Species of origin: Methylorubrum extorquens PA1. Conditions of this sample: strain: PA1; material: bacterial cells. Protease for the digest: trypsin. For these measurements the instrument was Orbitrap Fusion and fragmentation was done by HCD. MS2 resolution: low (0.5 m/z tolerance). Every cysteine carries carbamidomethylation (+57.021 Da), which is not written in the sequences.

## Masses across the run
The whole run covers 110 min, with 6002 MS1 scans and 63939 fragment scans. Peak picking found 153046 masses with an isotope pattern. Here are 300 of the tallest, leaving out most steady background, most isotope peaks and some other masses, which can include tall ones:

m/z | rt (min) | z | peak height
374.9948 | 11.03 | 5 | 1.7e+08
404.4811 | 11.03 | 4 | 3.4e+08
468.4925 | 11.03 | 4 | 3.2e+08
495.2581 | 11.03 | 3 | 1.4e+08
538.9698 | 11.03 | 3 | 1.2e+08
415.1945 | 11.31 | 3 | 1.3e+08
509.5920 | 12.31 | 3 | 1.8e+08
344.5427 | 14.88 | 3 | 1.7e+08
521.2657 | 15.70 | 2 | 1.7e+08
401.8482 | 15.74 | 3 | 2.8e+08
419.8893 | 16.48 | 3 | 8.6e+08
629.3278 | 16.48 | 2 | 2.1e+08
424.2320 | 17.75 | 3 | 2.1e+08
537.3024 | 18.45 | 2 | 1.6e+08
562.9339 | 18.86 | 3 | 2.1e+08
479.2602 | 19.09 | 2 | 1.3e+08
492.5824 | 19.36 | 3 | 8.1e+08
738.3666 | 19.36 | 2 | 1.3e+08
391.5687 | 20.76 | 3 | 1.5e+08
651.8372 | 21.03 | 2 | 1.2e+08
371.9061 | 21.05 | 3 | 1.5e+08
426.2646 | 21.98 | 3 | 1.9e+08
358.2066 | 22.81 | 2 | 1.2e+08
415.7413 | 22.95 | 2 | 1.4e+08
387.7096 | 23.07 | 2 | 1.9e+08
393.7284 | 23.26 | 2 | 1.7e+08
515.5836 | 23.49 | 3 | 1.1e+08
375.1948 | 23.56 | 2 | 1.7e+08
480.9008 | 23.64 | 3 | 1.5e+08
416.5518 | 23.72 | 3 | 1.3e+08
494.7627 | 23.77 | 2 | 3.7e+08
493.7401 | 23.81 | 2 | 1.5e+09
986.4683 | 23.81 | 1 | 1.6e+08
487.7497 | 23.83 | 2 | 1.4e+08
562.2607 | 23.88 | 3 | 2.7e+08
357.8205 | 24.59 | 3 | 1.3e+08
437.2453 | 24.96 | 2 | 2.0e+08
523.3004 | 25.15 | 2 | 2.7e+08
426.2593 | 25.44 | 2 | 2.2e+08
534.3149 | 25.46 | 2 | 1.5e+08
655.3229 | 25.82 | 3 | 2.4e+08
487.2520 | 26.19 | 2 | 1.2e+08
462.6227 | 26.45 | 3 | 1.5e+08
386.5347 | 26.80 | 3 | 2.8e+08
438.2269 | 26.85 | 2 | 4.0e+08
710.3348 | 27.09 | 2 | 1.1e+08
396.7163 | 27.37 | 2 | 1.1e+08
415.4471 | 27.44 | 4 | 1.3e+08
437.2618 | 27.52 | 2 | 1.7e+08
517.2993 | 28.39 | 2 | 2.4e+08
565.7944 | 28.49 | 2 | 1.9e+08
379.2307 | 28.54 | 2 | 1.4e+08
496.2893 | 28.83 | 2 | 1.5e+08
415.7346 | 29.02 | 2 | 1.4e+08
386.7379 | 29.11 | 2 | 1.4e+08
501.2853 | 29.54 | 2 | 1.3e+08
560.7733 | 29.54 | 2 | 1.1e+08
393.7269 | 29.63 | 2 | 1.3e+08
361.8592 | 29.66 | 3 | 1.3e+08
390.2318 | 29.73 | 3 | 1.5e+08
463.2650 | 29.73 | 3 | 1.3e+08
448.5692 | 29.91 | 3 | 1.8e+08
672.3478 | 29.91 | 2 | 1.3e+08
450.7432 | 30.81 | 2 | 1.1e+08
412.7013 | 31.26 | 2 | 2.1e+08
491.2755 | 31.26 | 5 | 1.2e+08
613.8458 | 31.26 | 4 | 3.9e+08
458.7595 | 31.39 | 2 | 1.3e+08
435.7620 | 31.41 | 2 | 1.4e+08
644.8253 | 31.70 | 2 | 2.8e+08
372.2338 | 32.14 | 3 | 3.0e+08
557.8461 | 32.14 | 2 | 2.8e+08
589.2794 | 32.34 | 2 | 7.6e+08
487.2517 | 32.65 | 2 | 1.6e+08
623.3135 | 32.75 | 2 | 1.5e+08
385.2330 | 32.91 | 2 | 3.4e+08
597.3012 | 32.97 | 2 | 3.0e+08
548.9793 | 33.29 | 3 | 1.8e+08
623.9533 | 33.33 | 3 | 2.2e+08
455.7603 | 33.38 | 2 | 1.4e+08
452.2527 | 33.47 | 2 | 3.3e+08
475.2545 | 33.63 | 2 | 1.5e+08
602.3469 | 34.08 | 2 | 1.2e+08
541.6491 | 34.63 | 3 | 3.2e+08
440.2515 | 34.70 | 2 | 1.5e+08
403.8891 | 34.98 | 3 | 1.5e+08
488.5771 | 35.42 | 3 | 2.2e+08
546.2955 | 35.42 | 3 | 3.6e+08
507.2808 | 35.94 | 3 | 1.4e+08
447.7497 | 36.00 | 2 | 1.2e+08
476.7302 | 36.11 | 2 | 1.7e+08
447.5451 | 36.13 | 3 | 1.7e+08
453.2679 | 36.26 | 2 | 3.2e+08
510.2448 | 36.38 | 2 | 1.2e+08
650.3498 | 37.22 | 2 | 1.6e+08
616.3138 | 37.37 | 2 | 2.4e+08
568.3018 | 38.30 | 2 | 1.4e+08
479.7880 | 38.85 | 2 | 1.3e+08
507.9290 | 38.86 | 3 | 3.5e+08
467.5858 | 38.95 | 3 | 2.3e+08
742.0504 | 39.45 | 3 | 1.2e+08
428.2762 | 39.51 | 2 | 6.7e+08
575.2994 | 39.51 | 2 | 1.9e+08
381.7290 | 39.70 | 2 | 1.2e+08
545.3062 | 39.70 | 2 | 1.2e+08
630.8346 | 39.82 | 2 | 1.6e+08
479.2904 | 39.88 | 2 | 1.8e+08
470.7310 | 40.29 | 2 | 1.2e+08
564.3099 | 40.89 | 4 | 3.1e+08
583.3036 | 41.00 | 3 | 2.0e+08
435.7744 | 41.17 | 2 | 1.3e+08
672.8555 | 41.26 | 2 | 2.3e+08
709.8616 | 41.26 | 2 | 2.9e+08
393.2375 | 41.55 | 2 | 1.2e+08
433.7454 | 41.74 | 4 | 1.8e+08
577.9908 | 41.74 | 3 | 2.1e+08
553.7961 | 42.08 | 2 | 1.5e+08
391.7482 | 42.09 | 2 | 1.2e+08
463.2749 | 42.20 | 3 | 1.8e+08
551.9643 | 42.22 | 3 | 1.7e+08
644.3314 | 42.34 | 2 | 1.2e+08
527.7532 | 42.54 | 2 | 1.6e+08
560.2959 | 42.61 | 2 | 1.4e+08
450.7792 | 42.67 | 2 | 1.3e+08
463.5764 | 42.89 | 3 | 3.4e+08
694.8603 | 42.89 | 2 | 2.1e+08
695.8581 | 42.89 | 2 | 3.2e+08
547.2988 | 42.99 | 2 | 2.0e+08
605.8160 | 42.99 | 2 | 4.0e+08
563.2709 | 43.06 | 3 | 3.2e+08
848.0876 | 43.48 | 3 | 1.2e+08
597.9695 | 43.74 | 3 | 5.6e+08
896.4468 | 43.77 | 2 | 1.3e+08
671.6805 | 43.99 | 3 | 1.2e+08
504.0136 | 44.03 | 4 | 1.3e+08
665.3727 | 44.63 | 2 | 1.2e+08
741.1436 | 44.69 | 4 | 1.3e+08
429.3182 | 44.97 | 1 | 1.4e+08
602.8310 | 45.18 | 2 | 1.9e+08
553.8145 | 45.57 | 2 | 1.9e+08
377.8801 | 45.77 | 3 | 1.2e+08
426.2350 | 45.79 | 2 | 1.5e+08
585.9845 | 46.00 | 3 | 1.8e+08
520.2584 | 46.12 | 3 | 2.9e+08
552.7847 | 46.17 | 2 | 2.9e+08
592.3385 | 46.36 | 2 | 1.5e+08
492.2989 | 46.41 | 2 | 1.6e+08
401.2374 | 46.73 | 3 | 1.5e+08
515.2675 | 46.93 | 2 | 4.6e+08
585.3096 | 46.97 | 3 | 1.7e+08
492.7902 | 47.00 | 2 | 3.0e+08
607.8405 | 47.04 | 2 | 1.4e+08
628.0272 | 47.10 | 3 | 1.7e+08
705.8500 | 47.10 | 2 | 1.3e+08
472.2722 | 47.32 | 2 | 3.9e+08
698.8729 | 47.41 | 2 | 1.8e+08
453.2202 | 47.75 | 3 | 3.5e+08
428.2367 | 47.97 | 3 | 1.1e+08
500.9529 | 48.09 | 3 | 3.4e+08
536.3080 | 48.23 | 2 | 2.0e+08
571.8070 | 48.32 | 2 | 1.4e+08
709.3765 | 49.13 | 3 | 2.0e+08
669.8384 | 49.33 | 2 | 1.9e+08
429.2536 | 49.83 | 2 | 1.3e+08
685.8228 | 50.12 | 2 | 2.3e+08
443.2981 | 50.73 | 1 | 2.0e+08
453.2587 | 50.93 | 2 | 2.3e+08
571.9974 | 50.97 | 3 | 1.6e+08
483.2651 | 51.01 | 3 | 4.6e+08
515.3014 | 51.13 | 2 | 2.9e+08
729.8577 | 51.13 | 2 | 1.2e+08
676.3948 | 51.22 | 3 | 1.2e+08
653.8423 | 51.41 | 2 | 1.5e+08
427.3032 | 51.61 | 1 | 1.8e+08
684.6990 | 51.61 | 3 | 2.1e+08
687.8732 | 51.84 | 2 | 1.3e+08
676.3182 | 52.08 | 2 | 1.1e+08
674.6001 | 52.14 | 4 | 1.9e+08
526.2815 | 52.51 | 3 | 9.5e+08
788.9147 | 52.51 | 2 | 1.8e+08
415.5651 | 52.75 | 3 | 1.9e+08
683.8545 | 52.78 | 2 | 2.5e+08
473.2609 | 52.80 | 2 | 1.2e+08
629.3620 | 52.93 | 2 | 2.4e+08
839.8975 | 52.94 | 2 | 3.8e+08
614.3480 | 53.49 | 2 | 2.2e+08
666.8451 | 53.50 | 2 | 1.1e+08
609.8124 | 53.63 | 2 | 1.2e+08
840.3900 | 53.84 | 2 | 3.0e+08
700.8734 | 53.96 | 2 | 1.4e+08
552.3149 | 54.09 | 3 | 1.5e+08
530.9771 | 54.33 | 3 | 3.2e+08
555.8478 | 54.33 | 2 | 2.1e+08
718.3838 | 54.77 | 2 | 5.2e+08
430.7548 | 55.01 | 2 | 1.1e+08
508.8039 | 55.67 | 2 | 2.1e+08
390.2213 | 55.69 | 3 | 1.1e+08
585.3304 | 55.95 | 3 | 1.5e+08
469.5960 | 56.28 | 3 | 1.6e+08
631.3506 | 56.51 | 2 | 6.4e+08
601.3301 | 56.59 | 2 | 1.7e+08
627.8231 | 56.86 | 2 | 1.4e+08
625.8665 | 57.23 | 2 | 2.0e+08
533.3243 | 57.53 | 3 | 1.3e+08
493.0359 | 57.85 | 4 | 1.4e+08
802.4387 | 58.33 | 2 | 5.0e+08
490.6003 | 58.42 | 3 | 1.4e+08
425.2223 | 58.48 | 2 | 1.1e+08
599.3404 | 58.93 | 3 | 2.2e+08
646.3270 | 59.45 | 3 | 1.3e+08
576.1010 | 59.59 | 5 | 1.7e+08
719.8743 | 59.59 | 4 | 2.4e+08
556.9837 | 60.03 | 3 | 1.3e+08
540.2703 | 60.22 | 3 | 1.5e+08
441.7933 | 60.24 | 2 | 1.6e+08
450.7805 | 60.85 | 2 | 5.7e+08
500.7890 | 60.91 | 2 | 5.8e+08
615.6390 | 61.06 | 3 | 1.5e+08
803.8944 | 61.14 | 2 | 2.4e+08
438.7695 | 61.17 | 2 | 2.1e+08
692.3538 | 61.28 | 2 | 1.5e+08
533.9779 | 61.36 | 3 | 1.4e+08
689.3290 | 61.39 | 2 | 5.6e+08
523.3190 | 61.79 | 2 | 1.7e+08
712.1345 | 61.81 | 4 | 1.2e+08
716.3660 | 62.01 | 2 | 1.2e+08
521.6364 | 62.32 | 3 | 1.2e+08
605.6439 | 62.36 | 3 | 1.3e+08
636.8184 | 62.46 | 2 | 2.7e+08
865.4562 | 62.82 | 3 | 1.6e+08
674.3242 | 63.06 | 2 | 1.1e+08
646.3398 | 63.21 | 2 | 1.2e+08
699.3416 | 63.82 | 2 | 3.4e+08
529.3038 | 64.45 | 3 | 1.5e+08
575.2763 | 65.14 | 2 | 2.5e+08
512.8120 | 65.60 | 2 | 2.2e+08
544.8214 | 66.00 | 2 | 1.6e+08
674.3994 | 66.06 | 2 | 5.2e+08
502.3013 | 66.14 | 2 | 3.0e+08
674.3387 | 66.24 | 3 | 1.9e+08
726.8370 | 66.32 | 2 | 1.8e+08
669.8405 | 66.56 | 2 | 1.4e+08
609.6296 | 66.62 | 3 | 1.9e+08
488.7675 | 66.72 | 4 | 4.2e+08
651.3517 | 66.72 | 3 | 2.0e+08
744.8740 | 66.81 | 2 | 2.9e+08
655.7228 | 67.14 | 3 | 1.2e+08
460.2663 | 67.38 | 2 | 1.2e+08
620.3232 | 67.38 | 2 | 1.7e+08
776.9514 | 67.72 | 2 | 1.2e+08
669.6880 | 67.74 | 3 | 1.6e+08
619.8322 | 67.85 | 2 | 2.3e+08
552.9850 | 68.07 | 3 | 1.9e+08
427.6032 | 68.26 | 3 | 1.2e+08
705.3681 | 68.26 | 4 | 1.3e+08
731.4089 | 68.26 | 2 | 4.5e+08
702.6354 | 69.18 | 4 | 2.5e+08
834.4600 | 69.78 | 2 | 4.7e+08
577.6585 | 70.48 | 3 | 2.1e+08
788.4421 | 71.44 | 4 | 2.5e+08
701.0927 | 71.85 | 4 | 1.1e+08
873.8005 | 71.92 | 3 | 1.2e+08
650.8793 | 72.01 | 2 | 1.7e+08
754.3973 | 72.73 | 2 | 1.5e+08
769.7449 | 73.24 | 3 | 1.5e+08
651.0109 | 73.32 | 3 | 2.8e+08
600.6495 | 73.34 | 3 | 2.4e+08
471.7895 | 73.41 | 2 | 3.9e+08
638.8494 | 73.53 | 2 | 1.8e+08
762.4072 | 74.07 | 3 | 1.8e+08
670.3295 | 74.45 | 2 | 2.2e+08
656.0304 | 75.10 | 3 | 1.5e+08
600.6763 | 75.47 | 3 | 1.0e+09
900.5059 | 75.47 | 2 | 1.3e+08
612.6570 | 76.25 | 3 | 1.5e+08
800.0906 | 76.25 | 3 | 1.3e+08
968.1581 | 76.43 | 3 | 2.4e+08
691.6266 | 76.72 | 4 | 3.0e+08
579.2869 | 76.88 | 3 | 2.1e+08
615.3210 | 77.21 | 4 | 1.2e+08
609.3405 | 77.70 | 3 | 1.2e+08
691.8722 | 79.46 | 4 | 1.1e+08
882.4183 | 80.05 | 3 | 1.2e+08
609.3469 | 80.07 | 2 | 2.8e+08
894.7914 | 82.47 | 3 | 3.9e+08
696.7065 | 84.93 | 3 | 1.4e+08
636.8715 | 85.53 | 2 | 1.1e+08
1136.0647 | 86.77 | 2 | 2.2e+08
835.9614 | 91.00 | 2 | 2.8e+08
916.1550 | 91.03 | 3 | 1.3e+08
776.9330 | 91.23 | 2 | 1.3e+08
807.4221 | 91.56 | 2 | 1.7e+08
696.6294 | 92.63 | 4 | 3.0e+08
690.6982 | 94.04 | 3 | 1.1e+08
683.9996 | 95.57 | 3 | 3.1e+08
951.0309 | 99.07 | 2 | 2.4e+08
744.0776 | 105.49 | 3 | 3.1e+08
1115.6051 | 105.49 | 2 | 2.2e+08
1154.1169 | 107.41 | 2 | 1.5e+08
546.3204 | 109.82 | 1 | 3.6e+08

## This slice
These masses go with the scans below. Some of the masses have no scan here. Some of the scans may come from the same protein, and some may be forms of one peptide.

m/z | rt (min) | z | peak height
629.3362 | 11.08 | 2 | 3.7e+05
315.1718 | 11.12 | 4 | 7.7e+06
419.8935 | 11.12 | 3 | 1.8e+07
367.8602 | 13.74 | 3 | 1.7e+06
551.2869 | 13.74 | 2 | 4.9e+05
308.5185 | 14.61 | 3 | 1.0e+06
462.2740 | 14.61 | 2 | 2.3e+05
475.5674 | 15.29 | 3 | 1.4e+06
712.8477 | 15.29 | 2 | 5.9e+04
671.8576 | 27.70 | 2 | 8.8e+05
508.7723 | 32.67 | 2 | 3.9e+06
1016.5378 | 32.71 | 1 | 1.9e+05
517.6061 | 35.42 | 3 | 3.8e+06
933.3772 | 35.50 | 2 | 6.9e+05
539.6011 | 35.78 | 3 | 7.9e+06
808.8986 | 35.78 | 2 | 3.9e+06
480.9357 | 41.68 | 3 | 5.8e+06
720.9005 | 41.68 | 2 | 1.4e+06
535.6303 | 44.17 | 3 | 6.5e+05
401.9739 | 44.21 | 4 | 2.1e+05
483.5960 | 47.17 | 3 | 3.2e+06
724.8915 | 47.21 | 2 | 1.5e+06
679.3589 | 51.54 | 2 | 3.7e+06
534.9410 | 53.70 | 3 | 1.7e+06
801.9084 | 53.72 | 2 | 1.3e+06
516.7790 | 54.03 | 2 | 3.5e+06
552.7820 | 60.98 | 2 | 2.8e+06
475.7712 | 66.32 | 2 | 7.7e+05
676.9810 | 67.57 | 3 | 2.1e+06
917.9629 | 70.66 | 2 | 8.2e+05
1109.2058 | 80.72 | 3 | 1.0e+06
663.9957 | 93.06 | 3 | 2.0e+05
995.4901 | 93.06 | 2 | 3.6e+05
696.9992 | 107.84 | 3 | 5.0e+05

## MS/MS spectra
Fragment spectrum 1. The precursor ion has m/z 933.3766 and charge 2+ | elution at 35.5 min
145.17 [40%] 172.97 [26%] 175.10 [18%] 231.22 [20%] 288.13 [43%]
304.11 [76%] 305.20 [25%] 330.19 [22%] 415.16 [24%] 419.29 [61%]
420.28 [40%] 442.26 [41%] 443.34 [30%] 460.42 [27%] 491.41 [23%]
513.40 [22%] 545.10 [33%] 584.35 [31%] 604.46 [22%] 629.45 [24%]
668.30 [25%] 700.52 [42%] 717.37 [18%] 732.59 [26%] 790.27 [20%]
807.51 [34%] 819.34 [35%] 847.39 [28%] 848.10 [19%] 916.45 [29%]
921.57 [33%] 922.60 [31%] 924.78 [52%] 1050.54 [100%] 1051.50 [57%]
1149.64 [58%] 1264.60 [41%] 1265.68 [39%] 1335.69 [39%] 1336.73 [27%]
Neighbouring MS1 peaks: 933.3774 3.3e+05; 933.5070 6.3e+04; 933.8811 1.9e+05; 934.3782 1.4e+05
Ranking: not identified

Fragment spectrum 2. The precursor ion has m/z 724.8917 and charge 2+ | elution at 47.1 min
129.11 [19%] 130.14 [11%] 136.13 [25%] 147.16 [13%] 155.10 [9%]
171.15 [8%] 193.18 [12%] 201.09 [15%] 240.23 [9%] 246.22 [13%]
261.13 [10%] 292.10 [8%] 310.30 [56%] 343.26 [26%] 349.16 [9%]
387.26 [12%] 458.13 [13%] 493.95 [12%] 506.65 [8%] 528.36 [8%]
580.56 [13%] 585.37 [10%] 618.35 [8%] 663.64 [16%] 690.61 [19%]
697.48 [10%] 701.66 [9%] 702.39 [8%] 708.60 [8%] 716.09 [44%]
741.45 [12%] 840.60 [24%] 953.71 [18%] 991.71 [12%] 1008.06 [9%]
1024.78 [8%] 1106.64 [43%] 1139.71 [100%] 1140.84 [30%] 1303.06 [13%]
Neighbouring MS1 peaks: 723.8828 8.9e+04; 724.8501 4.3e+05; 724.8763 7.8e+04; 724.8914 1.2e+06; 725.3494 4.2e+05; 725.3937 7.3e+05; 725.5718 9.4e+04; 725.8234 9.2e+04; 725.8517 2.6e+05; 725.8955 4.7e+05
Ranking: {"LREEAAAVLADYK": 0.99}
What each peak is: b11 at 1139.71; y2 at 310.30; prec-18^2 at 716.09; b11 iso1 at 1140.84; imm(Y) at 136.13; b8 at 840.60; y1-18 at 129.11; b9 at 953.71; y1 at 147.16; b7 at 741.45; b10 at 1024.78; y6 at 708.60; b4 at 528.36

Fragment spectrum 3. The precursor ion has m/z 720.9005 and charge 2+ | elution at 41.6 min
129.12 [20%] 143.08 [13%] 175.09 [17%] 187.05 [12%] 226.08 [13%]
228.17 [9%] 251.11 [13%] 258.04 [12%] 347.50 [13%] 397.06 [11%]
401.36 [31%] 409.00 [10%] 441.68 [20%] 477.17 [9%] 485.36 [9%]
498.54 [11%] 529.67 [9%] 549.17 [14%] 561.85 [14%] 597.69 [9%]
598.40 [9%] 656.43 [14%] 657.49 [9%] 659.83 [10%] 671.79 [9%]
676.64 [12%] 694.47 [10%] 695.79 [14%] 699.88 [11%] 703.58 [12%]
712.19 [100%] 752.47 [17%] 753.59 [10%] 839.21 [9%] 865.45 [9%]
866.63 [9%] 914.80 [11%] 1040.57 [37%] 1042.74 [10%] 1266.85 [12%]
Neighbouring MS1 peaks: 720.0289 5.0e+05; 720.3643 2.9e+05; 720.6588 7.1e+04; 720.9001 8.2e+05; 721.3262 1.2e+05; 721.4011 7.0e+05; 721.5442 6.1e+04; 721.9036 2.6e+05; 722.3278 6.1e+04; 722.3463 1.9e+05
Ranking: {"ERLQGAAAQDLLR": 0.90}
What each peak is: prec-18^2 at 712.19; b10 at 1040.57; y3 at 401.36; y1 at 175.09; y12^2 at 656.43; a2 at 258.04; b12 at 1266.85; y9 at 914.80; y10 at 1042.74

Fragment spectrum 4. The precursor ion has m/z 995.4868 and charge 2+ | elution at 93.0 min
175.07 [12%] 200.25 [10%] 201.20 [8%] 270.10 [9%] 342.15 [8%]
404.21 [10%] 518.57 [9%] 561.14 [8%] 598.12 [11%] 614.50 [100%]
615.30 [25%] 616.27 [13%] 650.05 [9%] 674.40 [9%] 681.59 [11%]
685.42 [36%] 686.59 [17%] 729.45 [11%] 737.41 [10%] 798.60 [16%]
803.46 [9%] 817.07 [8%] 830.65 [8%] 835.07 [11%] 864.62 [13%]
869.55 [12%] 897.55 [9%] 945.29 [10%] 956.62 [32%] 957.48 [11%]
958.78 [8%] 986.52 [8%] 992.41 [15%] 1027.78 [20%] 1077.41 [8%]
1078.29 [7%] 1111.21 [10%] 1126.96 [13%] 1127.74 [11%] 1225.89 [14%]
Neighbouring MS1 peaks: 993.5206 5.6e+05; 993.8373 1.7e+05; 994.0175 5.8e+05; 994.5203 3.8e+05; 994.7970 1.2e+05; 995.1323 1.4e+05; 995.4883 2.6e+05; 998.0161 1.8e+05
Ranking: {"SCEDSWVVASALAPLTQR": 0.99}
What each peak is: y5 at 614.50; y6 at 685.42; y9 at 956.62; y10 at 1027.78; y6 iso1 at 686.59; y7 at 798.60; y12 at 1225.89; y11 at 1126.96; b7 at 864.62; y1 at 175.07; y8 at 869.55; y9 iso1 at 957.48; y3 at 404.21; b8-18 at 945.29; a6 at 737.41; b5-18 at 561.14; prec-18^2 at 986.52

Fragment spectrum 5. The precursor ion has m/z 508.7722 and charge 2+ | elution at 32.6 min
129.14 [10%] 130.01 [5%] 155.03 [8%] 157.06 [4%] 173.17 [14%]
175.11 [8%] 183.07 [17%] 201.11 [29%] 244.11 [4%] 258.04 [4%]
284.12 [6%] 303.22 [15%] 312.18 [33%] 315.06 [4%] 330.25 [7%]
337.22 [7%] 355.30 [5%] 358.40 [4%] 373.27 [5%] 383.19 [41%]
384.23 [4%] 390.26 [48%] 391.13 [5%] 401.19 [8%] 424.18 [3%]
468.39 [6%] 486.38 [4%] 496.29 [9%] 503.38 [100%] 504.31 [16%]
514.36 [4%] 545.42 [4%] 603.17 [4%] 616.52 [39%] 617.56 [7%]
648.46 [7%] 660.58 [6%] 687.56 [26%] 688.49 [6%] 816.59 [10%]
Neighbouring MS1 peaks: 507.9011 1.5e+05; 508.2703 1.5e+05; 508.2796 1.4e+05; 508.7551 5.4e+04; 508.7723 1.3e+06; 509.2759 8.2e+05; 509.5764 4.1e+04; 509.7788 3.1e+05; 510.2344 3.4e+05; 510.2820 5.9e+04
Ranking: {"EAEAIISGAR": 0.99}
What each peak is: y5 at 503.38; y4 at 390.26; b4-18 at 383.19; y6 at 616.52; b3-18 at 312.18; b2 at 201.11; y7 at 687.56; b2-18 at 183.07; y5 iso1 at 504.31; y3 at 303.22; a2 at 173.17; y8 at 816.59; b5-18 at 496.29; y1 at 175.11; b4 at 401.19; b3 at 330.25; y6 iso1 at 617.56; y7 iso1 at 688.49; y4 iso1 at 391.13; b5 at 514.36

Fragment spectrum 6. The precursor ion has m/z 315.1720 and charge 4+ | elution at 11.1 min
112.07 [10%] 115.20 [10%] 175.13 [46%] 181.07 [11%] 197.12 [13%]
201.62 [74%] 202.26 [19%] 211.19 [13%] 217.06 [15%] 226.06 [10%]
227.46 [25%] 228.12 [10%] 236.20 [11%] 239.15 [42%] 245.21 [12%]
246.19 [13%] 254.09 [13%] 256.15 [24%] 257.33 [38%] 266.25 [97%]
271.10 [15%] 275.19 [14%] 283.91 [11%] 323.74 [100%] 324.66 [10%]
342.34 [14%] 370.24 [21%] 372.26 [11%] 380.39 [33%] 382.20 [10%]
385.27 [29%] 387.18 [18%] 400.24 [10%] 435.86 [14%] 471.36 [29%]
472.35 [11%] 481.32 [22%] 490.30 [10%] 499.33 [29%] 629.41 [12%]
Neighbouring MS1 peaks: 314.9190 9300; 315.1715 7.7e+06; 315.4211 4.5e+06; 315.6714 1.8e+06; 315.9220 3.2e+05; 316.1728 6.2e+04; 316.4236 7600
Ranking: {"VRNELDEARR": 0.99}
What each peak is: y5^2 at 323.74; y4^2 at 266.25; y3^2 at 201.62; y1 at 175.13; b2-17 at 239.15; y6^2 at 380.39; y3-17 at 385.27; b4 at 499.33; b2 at 256.15; b4-18 at 481.32; b3 at 370.24; y9^3 at 387.18; y6^3 at 254.09; a2 at 228.12

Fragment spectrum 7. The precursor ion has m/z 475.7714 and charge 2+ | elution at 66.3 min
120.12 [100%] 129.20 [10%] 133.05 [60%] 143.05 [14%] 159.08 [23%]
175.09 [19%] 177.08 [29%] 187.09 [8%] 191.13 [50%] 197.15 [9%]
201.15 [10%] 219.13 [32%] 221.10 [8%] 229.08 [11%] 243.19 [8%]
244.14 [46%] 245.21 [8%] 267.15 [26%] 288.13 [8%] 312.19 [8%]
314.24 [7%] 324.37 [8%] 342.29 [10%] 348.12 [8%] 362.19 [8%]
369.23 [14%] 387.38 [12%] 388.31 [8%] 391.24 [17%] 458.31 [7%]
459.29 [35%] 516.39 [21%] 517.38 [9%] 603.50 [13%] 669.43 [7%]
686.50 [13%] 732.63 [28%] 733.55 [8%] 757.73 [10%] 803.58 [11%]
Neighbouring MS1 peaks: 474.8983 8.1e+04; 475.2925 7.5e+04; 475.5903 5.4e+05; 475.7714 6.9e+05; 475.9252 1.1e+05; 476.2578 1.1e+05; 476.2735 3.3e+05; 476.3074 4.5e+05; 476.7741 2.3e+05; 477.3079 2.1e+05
Ranking: {"FAELVFPK": 0.99}
What each peak is: a2 at 191.13; y2 at 244.14; b2 at 219.13; y6 at 732.63; y3 at 391.24; y5 at 603.50; y7 at 803.58; y1-18 at 129.20; b2-18 at 201.15; y6 iso1 at 733.55; b3 at 348.12

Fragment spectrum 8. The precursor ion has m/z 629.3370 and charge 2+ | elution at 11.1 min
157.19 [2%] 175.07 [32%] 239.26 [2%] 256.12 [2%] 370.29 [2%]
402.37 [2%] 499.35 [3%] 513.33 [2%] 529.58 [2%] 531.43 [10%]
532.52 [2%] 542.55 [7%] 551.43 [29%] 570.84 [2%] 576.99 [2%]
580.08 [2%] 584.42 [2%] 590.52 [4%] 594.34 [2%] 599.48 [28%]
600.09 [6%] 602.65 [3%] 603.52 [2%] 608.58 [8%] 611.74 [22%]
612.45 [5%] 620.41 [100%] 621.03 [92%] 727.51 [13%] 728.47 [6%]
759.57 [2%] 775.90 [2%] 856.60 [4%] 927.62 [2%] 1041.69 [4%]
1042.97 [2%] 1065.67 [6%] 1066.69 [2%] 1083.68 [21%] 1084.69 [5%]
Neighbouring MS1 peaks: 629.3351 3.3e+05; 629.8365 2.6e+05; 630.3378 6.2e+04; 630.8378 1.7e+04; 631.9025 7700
The same neutral mass as scan 6, at another charge and at about the same time. Recurring here: scan 6's b3, b4 and y1.
Ranking: {"VRNELDEARR": 0.99}
What each peak is: prec-18^2 at 620.41; y1 at 175.07; b9 at 1083.68; b6 at 727.51; y4 at 531.43; b6 iso1 at 728.47; b9-18 at 1065.67; b5 at 612.45; b9 iso1 at 1084.69; b7 at 856.60; b4 at 499.35; y3 at 402.37; b5-18 at 594.34; y1-18 at 157.19; b2-17 at 239.26; y9^2 at 580.08; b3 at 370.29; y4 iso1 at 532.52; b8 at 927.62

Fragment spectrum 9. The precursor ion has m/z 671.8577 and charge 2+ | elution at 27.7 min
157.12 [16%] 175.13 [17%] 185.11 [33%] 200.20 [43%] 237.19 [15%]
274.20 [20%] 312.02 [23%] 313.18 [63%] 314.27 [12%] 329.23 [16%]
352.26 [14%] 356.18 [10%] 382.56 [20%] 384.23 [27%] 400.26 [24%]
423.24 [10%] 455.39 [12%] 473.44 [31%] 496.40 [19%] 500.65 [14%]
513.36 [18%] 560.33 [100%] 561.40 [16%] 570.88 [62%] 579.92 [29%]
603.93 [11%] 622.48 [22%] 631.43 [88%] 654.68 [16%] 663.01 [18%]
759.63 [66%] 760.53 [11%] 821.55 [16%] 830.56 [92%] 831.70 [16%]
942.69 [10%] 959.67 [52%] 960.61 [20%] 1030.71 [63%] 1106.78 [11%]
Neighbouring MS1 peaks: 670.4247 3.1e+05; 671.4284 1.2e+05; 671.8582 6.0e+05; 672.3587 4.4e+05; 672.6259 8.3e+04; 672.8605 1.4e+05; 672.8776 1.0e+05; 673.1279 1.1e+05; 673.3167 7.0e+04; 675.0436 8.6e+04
Ranking: {"IAQAEAQASAQVR": 0.99}
What each peak is: y5 at 560.33; y8 at 830.56; y6 at 631.43; y7 at 759.63; b3 at 313.18; y10 at 1030.71; y9 at 959.67; b2 at 185.11; y4 at 473.44; y11^2 at 579.92; b4 at 384.23; y2 at 274.20; y9 iso1 at 960.61; b5-17 at 496.40; b5 at 513.36; prec-18^2 at 663.01; y1 at 175.13; a2 or y1-18 at 157.12; y5 iso1 at 561.40; y8 iso1 at 831.70; y4-18 at 455.39; y7 iso1 at 760.53; a4 at 356.18

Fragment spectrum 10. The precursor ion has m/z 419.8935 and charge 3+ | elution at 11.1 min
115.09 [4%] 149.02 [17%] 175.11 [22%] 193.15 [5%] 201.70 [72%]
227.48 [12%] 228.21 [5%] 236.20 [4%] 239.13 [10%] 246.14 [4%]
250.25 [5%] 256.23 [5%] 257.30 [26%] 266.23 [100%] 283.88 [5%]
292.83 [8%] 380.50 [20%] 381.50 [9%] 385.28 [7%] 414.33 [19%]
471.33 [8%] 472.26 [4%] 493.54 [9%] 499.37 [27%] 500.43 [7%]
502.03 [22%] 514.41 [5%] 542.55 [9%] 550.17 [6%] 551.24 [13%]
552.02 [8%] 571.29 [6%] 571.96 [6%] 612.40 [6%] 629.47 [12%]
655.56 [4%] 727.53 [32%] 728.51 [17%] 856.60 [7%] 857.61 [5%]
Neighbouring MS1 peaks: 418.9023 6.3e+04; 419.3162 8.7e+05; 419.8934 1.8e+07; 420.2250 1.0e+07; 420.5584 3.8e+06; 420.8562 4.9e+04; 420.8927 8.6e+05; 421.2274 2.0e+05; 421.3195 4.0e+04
The same neutral mass as scan 6, at another charge and at about the same time. Shared peaks include that scan's b2, b4, y1, y3^2, y4^2 and y6^2.
Ranking: {"VRNELDEARR": 0.99}
What each peak is: y4^2 at 266.23; y3^2 at 201.70; b6 at 727.53; b4 at 499.37; y1 at 175.11; y8^2 at 502.03; y6^2 at 380.50; prec-18^3 at 414.33; b6 iso1 at 728.51; y5-17 at 629.47; b2-17 at 239.13; b9^2 at 542.55; a4 at 471.33; b7 at 856.60; y3-17 at 385.28; b4 iso1 at 500.43; b5 at 612.40; b7 iso1 at 857.61; y4-17 at 514.41; b4^2 at 250.25; a2 at 228.21; b2 at 256.23

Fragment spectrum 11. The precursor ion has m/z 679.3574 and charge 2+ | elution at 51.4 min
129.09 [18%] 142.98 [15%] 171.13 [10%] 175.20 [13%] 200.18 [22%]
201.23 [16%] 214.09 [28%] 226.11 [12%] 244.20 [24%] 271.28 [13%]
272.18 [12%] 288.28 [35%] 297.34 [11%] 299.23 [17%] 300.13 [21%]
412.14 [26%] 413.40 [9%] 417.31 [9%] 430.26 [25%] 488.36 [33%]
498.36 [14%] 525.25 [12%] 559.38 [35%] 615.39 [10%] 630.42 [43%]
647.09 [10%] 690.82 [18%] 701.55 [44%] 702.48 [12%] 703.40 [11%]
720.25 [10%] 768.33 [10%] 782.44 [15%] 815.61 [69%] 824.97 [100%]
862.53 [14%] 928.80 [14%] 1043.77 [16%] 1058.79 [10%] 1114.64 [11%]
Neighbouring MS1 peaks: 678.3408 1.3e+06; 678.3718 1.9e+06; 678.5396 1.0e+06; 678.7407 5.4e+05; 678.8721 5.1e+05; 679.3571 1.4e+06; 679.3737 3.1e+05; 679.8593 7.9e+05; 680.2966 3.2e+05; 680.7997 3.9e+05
Ranking: {"AATADLNAAAAEIR": 0.99}
What each peak is: y8 at 815.61; y7 at 701.55; y6 at 630.42; y5 at 559.38; y2 at 288.28; y4 at 488.36; b5 at 430.26; b3 at 244.20; b9-17 at 782.44; y2-17 at 271.28; y1 at 175.20; y7 iso1 at 702.48; b3-18 at 226.11; b6-18 at 525.25; y11 at 1114.64; b4-18 at 297.34; y3 at 417.31

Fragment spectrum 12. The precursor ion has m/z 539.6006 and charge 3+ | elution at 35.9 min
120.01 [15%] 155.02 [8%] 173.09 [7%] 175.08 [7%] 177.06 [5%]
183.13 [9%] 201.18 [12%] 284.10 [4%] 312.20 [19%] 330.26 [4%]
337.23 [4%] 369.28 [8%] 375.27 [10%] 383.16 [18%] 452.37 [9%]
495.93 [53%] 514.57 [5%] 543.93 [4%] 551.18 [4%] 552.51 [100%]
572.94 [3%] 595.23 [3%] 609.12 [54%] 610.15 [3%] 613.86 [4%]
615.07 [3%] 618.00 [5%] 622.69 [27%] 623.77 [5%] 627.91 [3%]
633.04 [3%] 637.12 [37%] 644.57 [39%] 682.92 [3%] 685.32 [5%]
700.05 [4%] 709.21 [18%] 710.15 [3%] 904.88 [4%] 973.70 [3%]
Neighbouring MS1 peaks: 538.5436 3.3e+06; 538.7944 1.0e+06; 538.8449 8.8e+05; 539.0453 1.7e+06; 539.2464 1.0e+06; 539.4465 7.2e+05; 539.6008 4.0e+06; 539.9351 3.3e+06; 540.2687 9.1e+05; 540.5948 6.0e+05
Relative to scan 5, the neutral mass is about 600.25 Da heavier. The peaks in common include that scan's b2, b3 and y1.
Ranking: {"EAEAIISGAREDAER": 0.99}
What each peak is: y10^2 at 552.51; y11^2 at 609.12; y9^2 at 495.93; y12^2 at 644.57; b3-18 at 312.20; b4-18 at 383.16; y13^2 at 709.21; b2 at 201.18; y3 at 375.27; y8^2 at 452.37; b2-18 at 183.13; y1 at 175.08; a2 at 173.09; y13-18^2 at 700.05; b3 at 330.26

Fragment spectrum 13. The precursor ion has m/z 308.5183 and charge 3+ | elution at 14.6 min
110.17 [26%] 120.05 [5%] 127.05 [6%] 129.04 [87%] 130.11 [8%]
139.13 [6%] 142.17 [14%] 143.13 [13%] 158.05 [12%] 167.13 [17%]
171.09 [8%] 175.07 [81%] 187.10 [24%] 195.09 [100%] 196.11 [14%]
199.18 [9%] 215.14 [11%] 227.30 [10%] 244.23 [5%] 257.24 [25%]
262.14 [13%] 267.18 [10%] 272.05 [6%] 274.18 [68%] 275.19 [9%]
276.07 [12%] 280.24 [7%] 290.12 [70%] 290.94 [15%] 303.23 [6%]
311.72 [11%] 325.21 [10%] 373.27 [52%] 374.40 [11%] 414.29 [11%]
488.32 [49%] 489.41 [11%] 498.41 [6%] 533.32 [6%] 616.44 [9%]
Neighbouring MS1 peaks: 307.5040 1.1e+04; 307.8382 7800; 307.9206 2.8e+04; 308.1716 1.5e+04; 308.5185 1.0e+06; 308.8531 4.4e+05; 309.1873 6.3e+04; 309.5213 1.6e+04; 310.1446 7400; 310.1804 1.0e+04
Ranking: {"HGLKDVVR": 0.99}
What each peak is: b2 at 195.09; y1 at 175.07; b3-18 at 290.12; y2 at 274.18; y3 at 373.27; y4 at 488.32; y3^2 at 187.10; a2 at 167.13; y1-17 at 158.05; b5^2 at 276.07; y4 iso1 at 489.41; y3 iso1 at 374.40; b5-18^2 at 267.18; y5 at 616.44; a3 at 280.24; b5-18 at 533.32

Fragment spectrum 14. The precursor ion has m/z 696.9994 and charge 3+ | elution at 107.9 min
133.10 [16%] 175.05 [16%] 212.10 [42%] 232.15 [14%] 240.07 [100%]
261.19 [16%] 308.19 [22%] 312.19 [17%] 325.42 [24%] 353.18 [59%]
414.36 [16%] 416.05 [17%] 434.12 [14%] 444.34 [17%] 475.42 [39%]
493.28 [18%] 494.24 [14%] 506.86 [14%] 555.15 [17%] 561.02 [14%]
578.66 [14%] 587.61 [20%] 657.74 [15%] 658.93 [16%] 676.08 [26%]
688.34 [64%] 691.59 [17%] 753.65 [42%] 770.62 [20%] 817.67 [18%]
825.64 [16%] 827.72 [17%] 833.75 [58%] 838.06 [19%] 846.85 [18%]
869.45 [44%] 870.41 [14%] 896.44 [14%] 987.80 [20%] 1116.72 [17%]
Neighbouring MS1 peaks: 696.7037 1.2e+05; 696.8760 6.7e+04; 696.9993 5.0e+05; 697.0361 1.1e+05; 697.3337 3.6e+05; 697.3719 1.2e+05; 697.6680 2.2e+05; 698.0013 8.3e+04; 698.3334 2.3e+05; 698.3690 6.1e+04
Ranking: unknown

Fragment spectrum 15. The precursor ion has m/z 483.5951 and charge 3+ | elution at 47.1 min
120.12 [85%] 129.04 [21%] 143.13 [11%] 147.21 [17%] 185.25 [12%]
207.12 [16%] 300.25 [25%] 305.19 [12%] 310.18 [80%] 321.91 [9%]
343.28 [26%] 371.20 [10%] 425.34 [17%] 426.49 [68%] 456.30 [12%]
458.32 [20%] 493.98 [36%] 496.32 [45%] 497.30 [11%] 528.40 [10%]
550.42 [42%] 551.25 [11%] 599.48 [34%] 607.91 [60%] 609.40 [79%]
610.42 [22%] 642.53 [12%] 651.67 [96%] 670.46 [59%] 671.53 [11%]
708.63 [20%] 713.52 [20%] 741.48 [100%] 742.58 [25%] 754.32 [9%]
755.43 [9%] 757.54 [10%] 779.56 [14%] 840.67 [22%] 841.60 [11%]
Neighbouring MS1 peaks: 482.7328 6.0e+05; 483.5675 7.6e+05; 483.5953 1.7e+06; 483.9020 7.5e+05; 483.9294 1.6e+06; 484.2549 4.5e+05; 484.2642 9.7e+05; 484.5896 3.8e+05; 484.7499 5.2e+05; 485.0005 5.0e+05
Same neutral mass as scan 2, in a different charge state and at about the same time. Recurring here: scan 2's b4, b7, b8, y1, y2 and y6.
Ranking: {"LREEAAAVLADYK": 0.99}
What each peak is: b7 at 741.48; y2 at 310.18; y5 at 609.40; b6 at 670.46; y4 at 496.32; b5 at 599.48; b7 iso1 at 742.58; b5^2 at 300.25; b8 at 840.67; y5 iso1 at 610.42; y6 at 708.63; y3 at 425.34; y1 at 147.21; y7 at 779.56; b6 iso1 at 671.53; b8 iso1 at 841.60; y4 iso1 at 497.30; b4 at 528.40

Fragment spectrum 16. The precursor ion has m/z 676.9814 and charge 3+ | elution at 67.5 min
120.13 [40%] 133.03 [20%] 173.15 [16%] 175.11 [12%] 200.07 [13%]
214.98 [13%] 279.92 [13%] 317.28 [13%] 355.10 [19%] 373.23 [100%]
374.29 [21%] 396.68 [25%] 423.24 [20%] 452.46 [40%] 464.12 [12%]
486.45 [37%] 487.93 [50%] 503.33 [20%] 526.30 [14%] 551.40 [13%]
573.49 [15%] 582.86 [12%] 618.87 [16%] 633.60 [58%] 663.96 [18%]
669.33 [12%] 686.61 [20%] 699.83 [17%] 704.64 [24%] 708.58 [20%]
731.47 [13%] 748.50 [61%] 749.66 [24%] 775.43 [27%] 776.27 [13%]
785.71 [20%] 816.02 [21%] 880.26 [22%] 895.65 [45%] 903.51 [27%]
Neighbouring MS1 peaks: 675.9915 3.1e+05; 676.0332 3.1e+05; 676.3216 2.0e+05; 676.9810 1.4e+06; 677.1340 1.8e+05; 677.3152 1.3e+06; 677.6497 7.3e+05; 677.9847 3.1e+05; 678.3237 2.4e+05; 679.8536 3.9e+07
Ranking: {"EGRTEMAQACFDFLPTR": 0.99}
What each peak is: y3 at 373.23; y6 at 748.50; y5 at 633.60; b9^2 at 487.93; y7 at 895.65; imm(F) at 120.13; b8^2 at 452.46; y4 at 486.45; b8 at 903.51; b7 at 775.43; y6 iso1 at 749.66; y3 iso1 at 374.29; y10-18^2 at 618.87; b5 at 573.49; b7 iso1 at 776.27; y6-17 at 731.47; y5^2 at 317.28; y1 at 175.11

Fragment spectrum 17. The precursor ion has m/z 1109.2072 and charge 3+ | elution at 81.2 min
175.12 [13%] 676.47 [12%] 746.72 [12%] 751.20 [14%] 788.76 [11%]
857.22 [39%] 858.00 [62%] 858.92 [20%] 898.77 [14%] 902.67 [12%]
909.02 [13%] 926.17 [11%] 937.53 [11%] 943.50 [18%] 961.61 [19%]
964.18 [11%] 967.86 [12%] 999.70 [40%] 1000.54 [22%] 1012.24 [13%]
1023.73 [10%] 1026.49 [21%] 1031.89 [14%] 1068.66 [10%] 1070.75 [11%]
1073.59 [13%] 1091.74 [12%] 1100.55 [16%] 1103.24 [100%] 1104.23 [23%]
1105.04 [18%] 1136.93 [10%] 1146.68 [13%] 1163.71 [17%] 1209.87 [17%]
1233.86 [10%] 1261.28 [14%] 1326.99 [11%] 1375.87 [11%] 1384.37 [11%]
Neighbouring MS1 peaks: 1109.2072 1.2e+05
Ranking: {"QQQSSDWGAGTLSQAQIDYAASDVLHLHAAR selected as M+1": 0.30, "something unlisted": 0.70}
What each peak is: prec-18^3 at 1103.24; y9 at 1031.89; y8-18 at 898.77; y1 at 175.12; b11 at 1146.68; y17^2 at 926.17; y29^3 at 1023.73; b20^2 at 1068.66

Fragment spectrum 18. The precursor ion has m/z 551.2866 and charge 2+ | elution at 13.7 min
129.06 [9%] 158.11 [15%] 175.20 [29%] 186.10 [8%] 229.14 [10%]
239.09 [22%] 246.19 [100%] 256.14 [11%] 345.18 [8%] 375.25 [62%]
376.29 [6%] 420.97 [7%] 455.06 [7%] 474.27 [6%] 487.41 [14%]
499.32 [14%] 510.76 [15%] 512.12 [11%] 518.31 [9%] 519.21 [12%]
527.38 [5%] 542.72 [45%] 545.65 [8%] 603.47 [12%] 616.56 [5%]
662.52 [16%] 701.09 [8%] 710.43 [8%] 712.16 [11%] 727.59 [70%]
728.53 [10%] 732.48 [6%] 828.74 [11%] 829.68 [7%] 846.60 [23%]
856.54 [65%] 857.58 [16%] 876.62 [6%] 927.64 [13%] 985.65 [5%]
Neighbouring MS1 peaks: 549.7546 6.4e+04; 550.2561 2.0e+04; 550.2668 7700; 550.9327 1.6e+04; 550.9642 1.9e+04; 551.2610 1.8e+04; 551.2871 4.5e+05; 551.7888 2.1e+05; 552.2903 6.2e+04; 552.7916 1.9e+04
Compared with scan 10, this peptide measures about 156.10 Da lighter. Recurring here: scan 10's b2, b4, b6, b7 and y1.
Ranking: {"VRNELDEAR": 0.99}
What each peak is: y2 at 246.19; b6 at 727.59; b7 at 856.54; y3 at 375.25; prec-18^2 at 542.72; y1 at 175.20; y7 at 846.60; b2-17 at 239.09; b7 iso1 at 857.58; y1-17 at 158.11; b4 at 499.32; b8 at 927.64; y5 at 603.47; b2 at 256.14; y2-17 at 229.14; b6 iso1 at 728.53; b6-17 at 710.43; y3 iso1 at 376.29; y6 at 732.48; y8-17 at 985.65

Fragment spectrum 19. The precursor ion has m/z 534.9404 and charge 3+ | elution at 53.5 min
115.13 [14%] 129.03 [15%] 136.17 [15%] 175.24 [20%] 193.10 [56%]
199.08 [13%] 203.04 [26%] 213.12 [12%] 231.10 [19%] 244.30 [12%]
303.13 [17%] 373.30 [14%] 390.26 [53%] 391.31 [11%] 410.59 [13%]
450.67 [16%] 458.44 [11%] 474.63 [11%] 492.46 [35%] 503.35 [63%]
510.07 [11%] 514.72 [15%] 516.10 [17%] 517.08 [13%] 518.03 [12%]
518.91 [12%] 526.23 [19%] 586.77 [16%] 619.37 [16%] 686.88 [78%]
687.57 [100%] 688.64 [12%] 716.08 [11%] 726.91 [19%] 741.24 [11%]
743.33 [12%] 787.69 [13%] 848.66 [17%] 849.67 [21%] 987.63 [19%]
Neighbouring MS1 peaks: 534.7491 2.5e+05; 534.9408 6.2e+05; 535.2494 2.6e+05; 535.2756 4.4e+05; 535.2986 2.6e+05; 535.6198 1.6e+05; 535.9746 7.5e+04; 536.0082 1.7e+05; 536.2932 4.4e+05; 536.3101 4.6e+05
Compared with scan 5, this peptide measures about 586.27 Da heavier. The peaks in common include that scan's y1, y3, y4, y5 and y7. Moved by the same mass: scan 5's b4 to 987.63 (b9 here).
Ranking: {"TEAEREAEAIISGAR": 0.99}
What each peak is: y7 at 687.57; y13^2 at 686.88; y5 at 503.35; y4 at 390.26; a2 at 203.04; y1 at 175.24; b9 at 987.63; b2 at 231.10; y3 at 303.13; y11^2 at 586.77; y4-17 at 373.30; y7 iso1 at 688.64; b2-18 at 213.12; y4 iso1 at 391.31

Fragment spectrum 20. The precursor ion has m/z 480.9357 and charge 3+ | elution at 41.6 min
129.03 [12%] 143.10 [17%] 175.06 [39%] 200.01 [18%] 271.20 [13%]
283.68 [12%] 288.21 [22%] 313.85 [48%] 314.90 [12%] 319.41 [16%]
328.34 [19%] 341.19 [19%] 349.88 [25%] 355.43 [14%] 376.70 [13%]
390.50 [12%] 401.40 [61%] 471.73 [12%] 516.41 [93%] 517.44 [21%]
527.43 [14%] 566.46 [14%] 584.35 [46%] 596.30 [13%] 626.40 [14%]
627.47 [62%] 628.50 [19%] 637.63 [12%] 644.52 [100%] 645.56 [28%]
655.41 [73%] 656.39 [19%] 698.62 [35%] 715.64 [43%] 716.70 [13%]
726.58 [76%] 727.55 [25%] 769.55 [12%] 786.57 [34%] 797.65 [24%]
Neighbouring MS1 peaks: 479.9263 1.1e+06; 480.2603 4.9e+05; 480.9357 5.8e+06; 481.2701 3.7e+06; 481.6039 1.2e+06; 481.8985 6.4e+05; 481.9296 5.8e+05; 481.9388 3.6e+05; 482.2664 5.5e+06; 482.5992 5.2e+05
Ranking: {"ERLQGAAAQDLLR": 0.99}
What each peak is: y5 at 644.52; y4 at 516.41; b7 at 726.58; b6 at 655.41; y3 at 401.40; b5 at 584.35; y6 at 715.64; y1 at 175.06; y7 at 786.57; y5 iso1 at 645.56; b7 iso1 at 727.55; b8 at 797.65; y2 at 288.21; y4 iso1 at 517.44; b6^2 at 328.34; b6-18^2 at 319.41; b5-18 at 566.46; y5-18 at 626.40; b4 at 527.43; y6 iso1 at 716.70; y2-17 at 271.20; b8-18^2 at 390.50

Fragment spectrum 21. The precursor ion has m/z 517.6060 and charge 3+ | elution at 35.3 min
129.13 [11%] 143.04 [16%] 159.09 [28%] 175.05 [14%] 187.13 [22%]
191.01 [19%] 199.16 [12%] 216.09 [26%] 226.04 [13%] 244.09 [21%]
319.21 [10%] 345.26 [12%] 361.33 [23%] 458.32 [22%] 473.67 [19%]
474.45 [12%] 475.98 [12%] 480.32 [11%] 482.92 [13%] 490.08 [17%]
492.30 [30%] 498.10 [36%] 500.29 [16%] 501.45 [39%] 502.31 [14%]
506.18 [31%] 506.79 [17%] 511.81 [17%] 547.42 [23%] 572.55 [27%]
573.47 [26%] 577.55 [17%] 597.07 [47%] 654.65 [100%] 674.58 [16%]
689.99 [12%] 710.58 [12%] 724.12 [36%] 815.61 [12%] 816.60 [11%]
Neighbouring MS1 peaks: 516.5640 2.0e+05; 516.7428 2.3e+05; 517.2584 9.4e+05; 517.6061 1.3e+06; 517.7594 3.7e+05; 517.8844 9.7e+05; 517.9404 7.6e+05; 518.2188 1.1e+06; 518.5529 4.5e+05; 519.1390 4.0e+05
Ranking: {"NEDVNRLHDGLLR": 0.99}
What each peak is: y11^2 at 654.65; y10^2 at 597.07; b9^2 or y9^2 at 547.42; y4 or b4 at 458.32; b2 at 244.09; prec-18^3 at 511.81; b8^2 at 490.08; y1 at 175.05; y6 at 710.58

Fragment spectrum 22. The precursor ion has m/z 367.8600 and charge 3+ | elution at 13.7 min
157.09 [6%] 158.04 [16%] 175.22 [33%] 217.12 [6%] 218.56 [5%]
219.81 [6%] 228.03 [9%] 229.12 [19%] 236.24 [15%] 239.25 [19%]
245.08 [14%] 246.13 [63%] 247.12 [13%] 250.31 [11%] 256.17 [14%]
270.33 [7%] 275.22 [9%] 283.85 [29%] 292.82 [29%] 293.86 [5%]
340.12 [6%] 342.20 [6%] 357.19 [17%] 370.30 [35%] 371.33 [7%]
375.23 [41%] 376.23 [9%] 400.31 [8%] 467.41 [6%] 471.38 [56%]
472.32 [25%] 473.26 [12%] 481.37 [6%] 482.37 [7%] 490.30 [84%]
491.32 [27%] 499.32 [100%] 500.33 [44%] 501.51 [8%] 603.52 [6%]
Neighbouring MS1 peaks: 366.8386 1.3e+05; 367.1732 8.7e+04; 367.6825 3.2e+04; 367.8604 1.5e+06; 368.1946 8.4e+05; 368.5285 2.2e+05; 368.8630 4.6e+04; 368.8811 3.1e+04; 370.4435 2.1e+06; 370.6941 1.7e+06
Same neutral mass as scan 18, in a different charge state and at about the same time. Shared peaks include scan 18's b2, b4, y1, y2 and y3.
Ranking: {"VRNELDEAR": 0.99}
What each peak is: b4 at 499.32; y4 at 490.30; y2 at 246.13; b4 iso1 at 500.33; y3 at 375.23; b3 at 370.30; y1 at 175.22; y4 iso1 at 491.32; b2-17 at 239.25; b2 at 256.17; b4^2 at 250.31; y3 iso1 at 376.23; b3 iso1 at 371.33; y1-18 at 157.09; b4-18 at 481.37; a3 at 342.20

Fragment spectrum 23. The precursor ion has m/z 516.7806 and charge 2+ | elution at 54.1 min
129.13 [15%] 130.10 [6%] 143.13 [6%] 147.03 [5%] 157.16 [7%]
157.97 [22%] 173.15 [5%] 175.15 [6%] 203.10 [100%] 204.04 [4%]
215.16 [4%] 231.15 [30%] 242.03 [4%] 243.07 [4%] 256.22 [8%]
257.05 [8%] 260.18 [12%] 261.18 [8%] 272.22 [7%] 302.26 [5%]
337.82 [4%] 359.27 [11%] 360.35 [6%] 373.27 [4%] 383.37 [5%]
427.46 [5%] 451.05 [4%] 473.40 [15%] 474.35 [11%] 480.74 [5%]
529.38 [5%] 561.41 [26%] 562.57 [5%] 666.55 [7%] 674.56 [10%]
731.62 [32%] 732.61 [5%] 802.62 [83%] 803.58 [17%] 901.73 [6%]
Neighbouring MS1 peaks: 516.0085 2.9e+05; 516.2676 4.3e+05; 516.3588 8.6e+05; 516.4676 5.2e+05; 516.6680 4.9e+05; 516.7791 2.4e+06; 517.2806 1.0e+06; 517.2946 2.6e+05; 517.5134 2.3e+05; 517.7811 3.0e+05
Ranking: {"MVAGLSDLAR": 0.99}
What each peak is: a2 at 203.10; y8 at 802.62; y7 at 731.62; b2 at 231.15; y5 at 561.41; y8 iso1 at 803.58; b4 or y3 at 359.27; y6 or b7 at 674.56; y1-18 at 157.16; y9 at 901.73; y1 at 175.15; y5 iso1 at 562.57; b3 at 302.26; y7 iso1 at 732.61; y6^2 at 337.82

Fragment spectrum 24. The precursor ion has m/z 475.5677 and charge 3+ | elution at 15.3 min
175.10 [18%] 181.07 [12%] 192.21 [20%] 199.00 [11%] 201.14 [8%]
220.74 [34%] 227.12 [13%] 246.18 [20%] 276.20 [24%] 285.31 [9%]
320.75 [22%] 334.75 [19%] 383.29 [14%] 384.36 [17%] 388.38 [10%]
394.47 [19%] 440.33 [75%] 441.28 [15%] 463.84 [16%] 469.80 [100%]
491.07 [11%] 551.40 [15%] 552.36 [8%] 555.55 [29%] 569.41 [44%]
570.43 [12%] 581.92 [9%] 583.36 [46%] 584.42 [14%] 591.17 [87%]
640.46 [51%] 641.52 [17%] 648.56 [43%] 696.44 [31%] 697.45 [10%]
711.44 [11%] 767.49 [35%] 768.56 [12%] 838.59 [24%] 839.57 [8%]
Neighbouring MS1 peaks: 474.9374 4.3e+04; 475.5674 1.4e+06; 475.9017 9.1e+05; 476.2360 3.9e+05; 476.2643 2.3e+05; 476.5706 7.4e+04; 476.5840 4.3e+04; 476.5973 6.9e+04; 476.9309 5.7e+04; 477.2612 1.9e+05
Ranking: {"EDAERIAAEGHAR": 0.99}
What each peak is: prec-18^3 at 469.80; y11^2 at 591.17; y4 at 440.33; y6 at 640.46; b5-18 at 583.36; y5 at 569.41; y12^2 at 648.56; y4^2 at 220.74; y10^2 at 555.55; y6^2 at 320.75; y2 at 246.18; y3^2 at 192.21; y1 at 175.10; y6 iso1 at 641.52; b7-18^2 at 384.36; y5-18 at 551.40; y4 iso1 at 441.28; b5-18 iso1 at 584.42; y3 at 383.29; b2-18 at 227.12; y5 iso1 at 570.43; y7 at 711.44; y9^2 at 491.07; y5^2 at 285.31

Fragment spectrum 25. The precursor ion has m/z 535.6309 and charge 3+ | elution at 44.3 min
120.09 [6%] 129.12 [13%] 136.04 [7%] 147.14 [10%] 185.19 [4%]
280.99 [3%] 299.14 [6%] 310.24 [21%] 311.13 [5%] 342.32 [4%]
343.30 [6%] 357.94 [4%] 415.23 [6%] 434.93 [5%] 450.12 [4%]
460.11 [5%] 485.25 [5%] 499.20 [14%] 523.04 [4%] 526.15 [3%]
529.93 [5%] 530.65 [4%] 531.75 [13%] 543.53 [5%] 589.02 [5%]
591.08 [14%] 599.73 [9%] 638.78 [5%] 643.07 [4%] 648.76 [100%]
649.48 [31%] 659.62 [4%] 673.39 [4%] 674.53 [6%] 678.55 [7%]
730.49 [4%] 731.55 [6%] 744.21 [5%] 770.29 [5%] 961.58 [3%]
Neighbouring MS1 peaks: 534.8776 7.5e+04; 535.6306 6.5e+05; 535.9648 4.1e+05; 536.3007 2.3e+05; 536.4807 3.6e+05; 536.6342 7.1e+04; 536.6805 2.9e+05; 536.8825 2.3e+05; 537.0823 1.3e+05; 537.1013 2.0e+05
Ranking: {"RLREEAAAVLADYK": 0.99}
What each peak is: b12^2 at 648.76; y2 at 310.24; b11^2 at 591.08; b9^2 at 499.20; a1 or y1-18 at 129.12; y1 at 147.14; imm(Y) at 136.04

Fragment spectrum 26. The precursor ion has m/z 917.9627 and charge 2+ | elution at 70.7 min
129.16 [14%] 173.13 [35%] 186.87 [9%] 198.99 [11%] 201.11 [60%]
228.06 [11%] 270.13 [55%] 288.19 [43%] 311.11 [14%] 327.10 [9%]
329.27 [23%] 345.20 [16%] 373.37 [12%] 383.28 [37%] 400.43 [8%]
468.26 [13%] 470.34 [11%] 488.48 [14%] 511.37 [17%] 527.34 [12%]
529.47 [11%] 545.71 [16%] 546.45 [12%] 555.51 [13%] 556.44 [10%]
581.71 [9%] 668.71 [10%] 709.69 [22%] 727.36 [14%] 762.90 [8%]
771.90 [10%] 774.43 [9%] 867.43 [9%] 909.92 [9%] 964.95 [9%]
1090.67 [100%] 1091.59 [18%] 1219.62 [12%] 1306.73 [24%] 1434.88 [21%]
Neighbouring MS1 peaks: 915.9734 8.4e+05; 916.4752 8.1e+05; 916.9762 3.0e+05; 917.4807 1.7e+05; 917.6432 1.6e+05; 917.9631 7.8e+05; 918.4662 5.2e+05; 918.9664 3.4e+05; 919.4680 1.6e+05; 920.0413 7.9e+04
Ranking: {"TVSIQSEPFDTAAEIAR": 0.99}
What each peak is: y10 at 1090.67; b2 at 201.11; b3-18 at 270.13; b3 at 288.19; b4-18 at 383.28; a2 at 173.13; y12 at 1306.73; y13 at 1434.88; y10 iso1 at 1091.59; b5-18 at 511.37; b7-18 at 727.36; y4 at 488.48; a4 at 373.37; y11 at 1219.62; b5 at 529.47; y4-18 at 470.34; prec-17^2 at 909.92; y14^2 at 774.43; y16^2 at 867.43

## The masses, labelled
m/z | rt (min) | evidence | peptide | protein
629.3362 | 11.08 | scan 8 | VRNELDEARR | atpF1
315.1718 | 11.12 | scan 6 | VRNELDEARR | atpF1
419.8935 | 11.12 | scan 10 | VRNELDEARR | atpF1
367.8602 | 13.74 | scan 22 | VRNELDEAR | atpF1
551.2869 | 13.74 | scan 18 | VRNELDEAR | atpF1
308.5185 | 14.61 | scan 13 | HGLKDVVR | Ribonuclease D (A0AAX3W990)
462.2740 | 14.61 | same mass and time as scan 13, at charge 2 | HGLKDVVR | Ribonuclease D (A0AAX3W990)
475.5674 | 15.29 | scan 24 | EDAERIAAEGHAR | atpF1
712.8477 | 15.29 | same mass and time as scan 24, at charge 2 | EDAERIAAEGHAR | atpF1
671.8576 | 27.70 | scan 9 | IAQAEAQASAQVR | atpF1
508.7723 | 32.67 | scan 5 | EAEAIISGAR | atpF1
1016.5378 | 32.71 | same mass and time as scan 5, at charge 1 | EAEAIISGAR | atpF1
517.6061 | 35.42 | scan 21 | NEDVNRLHDGLLR | Methyl-accepting chemotaxis protein (A0A2N9AQD0)
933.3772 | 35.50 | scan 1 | unknown | -
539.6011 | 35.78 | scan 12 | EAEAIISGAREDAER | atpF1
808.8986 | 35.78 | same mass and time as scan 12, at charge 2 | EAEAIISGAREDAER | atpF1
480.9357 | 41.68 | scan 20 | ERLQGAAAQDLLR | atpF1
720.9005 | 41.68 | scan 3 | ERLQGAAAQDLLR | atpF1
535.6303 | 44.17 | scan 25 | RLREEAAAVLADYK | atpF1
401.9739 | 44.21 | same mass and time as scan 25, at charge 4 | RLREEAAAVLADYK | atpF1
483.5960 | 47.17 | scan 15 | LREEAAAVLADYK | atpF1
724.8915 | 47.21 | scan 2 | LREEAAAVLADYK | atpF1
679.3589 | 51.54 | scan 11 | AATADLNAAAAEIR | Methyl-accepting chemotaxis protein (A0A2N9AQD0)
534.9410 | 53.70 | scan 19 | TEAEREAEAIISGAR | atpF1
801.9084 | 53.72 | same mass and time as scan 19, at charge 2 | TEAEREAEAIISGAR | atpF1
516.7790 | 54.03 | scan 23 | MVAGLSDLAR | Methyl-accepting chemotaxis protein (A0A2N9AQD0)
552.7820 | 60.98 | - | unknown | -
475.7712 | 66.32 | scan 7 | FAELVFPK | ssuD
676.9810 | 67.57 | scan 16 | EGRTEMAQACFDFLPTR | Ribonuclease D (A0AAX3W990)
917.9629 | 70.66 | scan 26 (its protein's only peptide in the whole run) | TVSIQSEPFDTAAEIAR | moaE (rests on one peptide)
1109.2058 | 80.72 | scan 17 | QQQSSDWGAGTLSQAQIDYAASDVLHLHAAR selected as M+1 (only a guess) | Ribonuclease D (A0AAX3W990), if the peptide is right
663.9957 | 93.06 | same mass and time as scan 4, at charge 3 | SCEDSWVVASALAPLTQR | ssuD
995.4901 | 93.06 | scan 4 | SCEDSWVVASALAPLTQR | ssuD
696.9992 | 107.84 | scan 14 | unknown | -

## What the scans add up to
- Scans 2, 3, 5, 6, 8, 9, 10, 12, 15, 18, 19, 20, 22, 24 and 25: 10 peptides of ATP synthase subunit b 1 (atpF1, A9VYW7, Methylorubrum extorquens). These scans cover residues 40-62, 66-93, 109-121 and 138-150 of its 162 residues.
- Scans 4 and 7: 2 peptides of Alkanesulfonate monooxygenase (ssuD, B7KX11, Methylorubrum extorquens). These scans cover residues 60-77 and 347-354 of its 391 residues.
- Scans 11, 21 and 23: 3 peptides of Methyl-accepting chemotaxis protein (KEC54_15885, A0A2N9AQD0, Methylorubrum extorquens). These scans cover residues 190-202, 296-305 and 309-322 of its 582 residues.
- Scans 13 and 16: 2 peptides of Ribonuclease D (KEC54_14155, A0AAX3W990, Methylorubrum extorquens). These scans cover residues 119-126 and 176-192 of its 209 residues. Scan 17 may belong here too.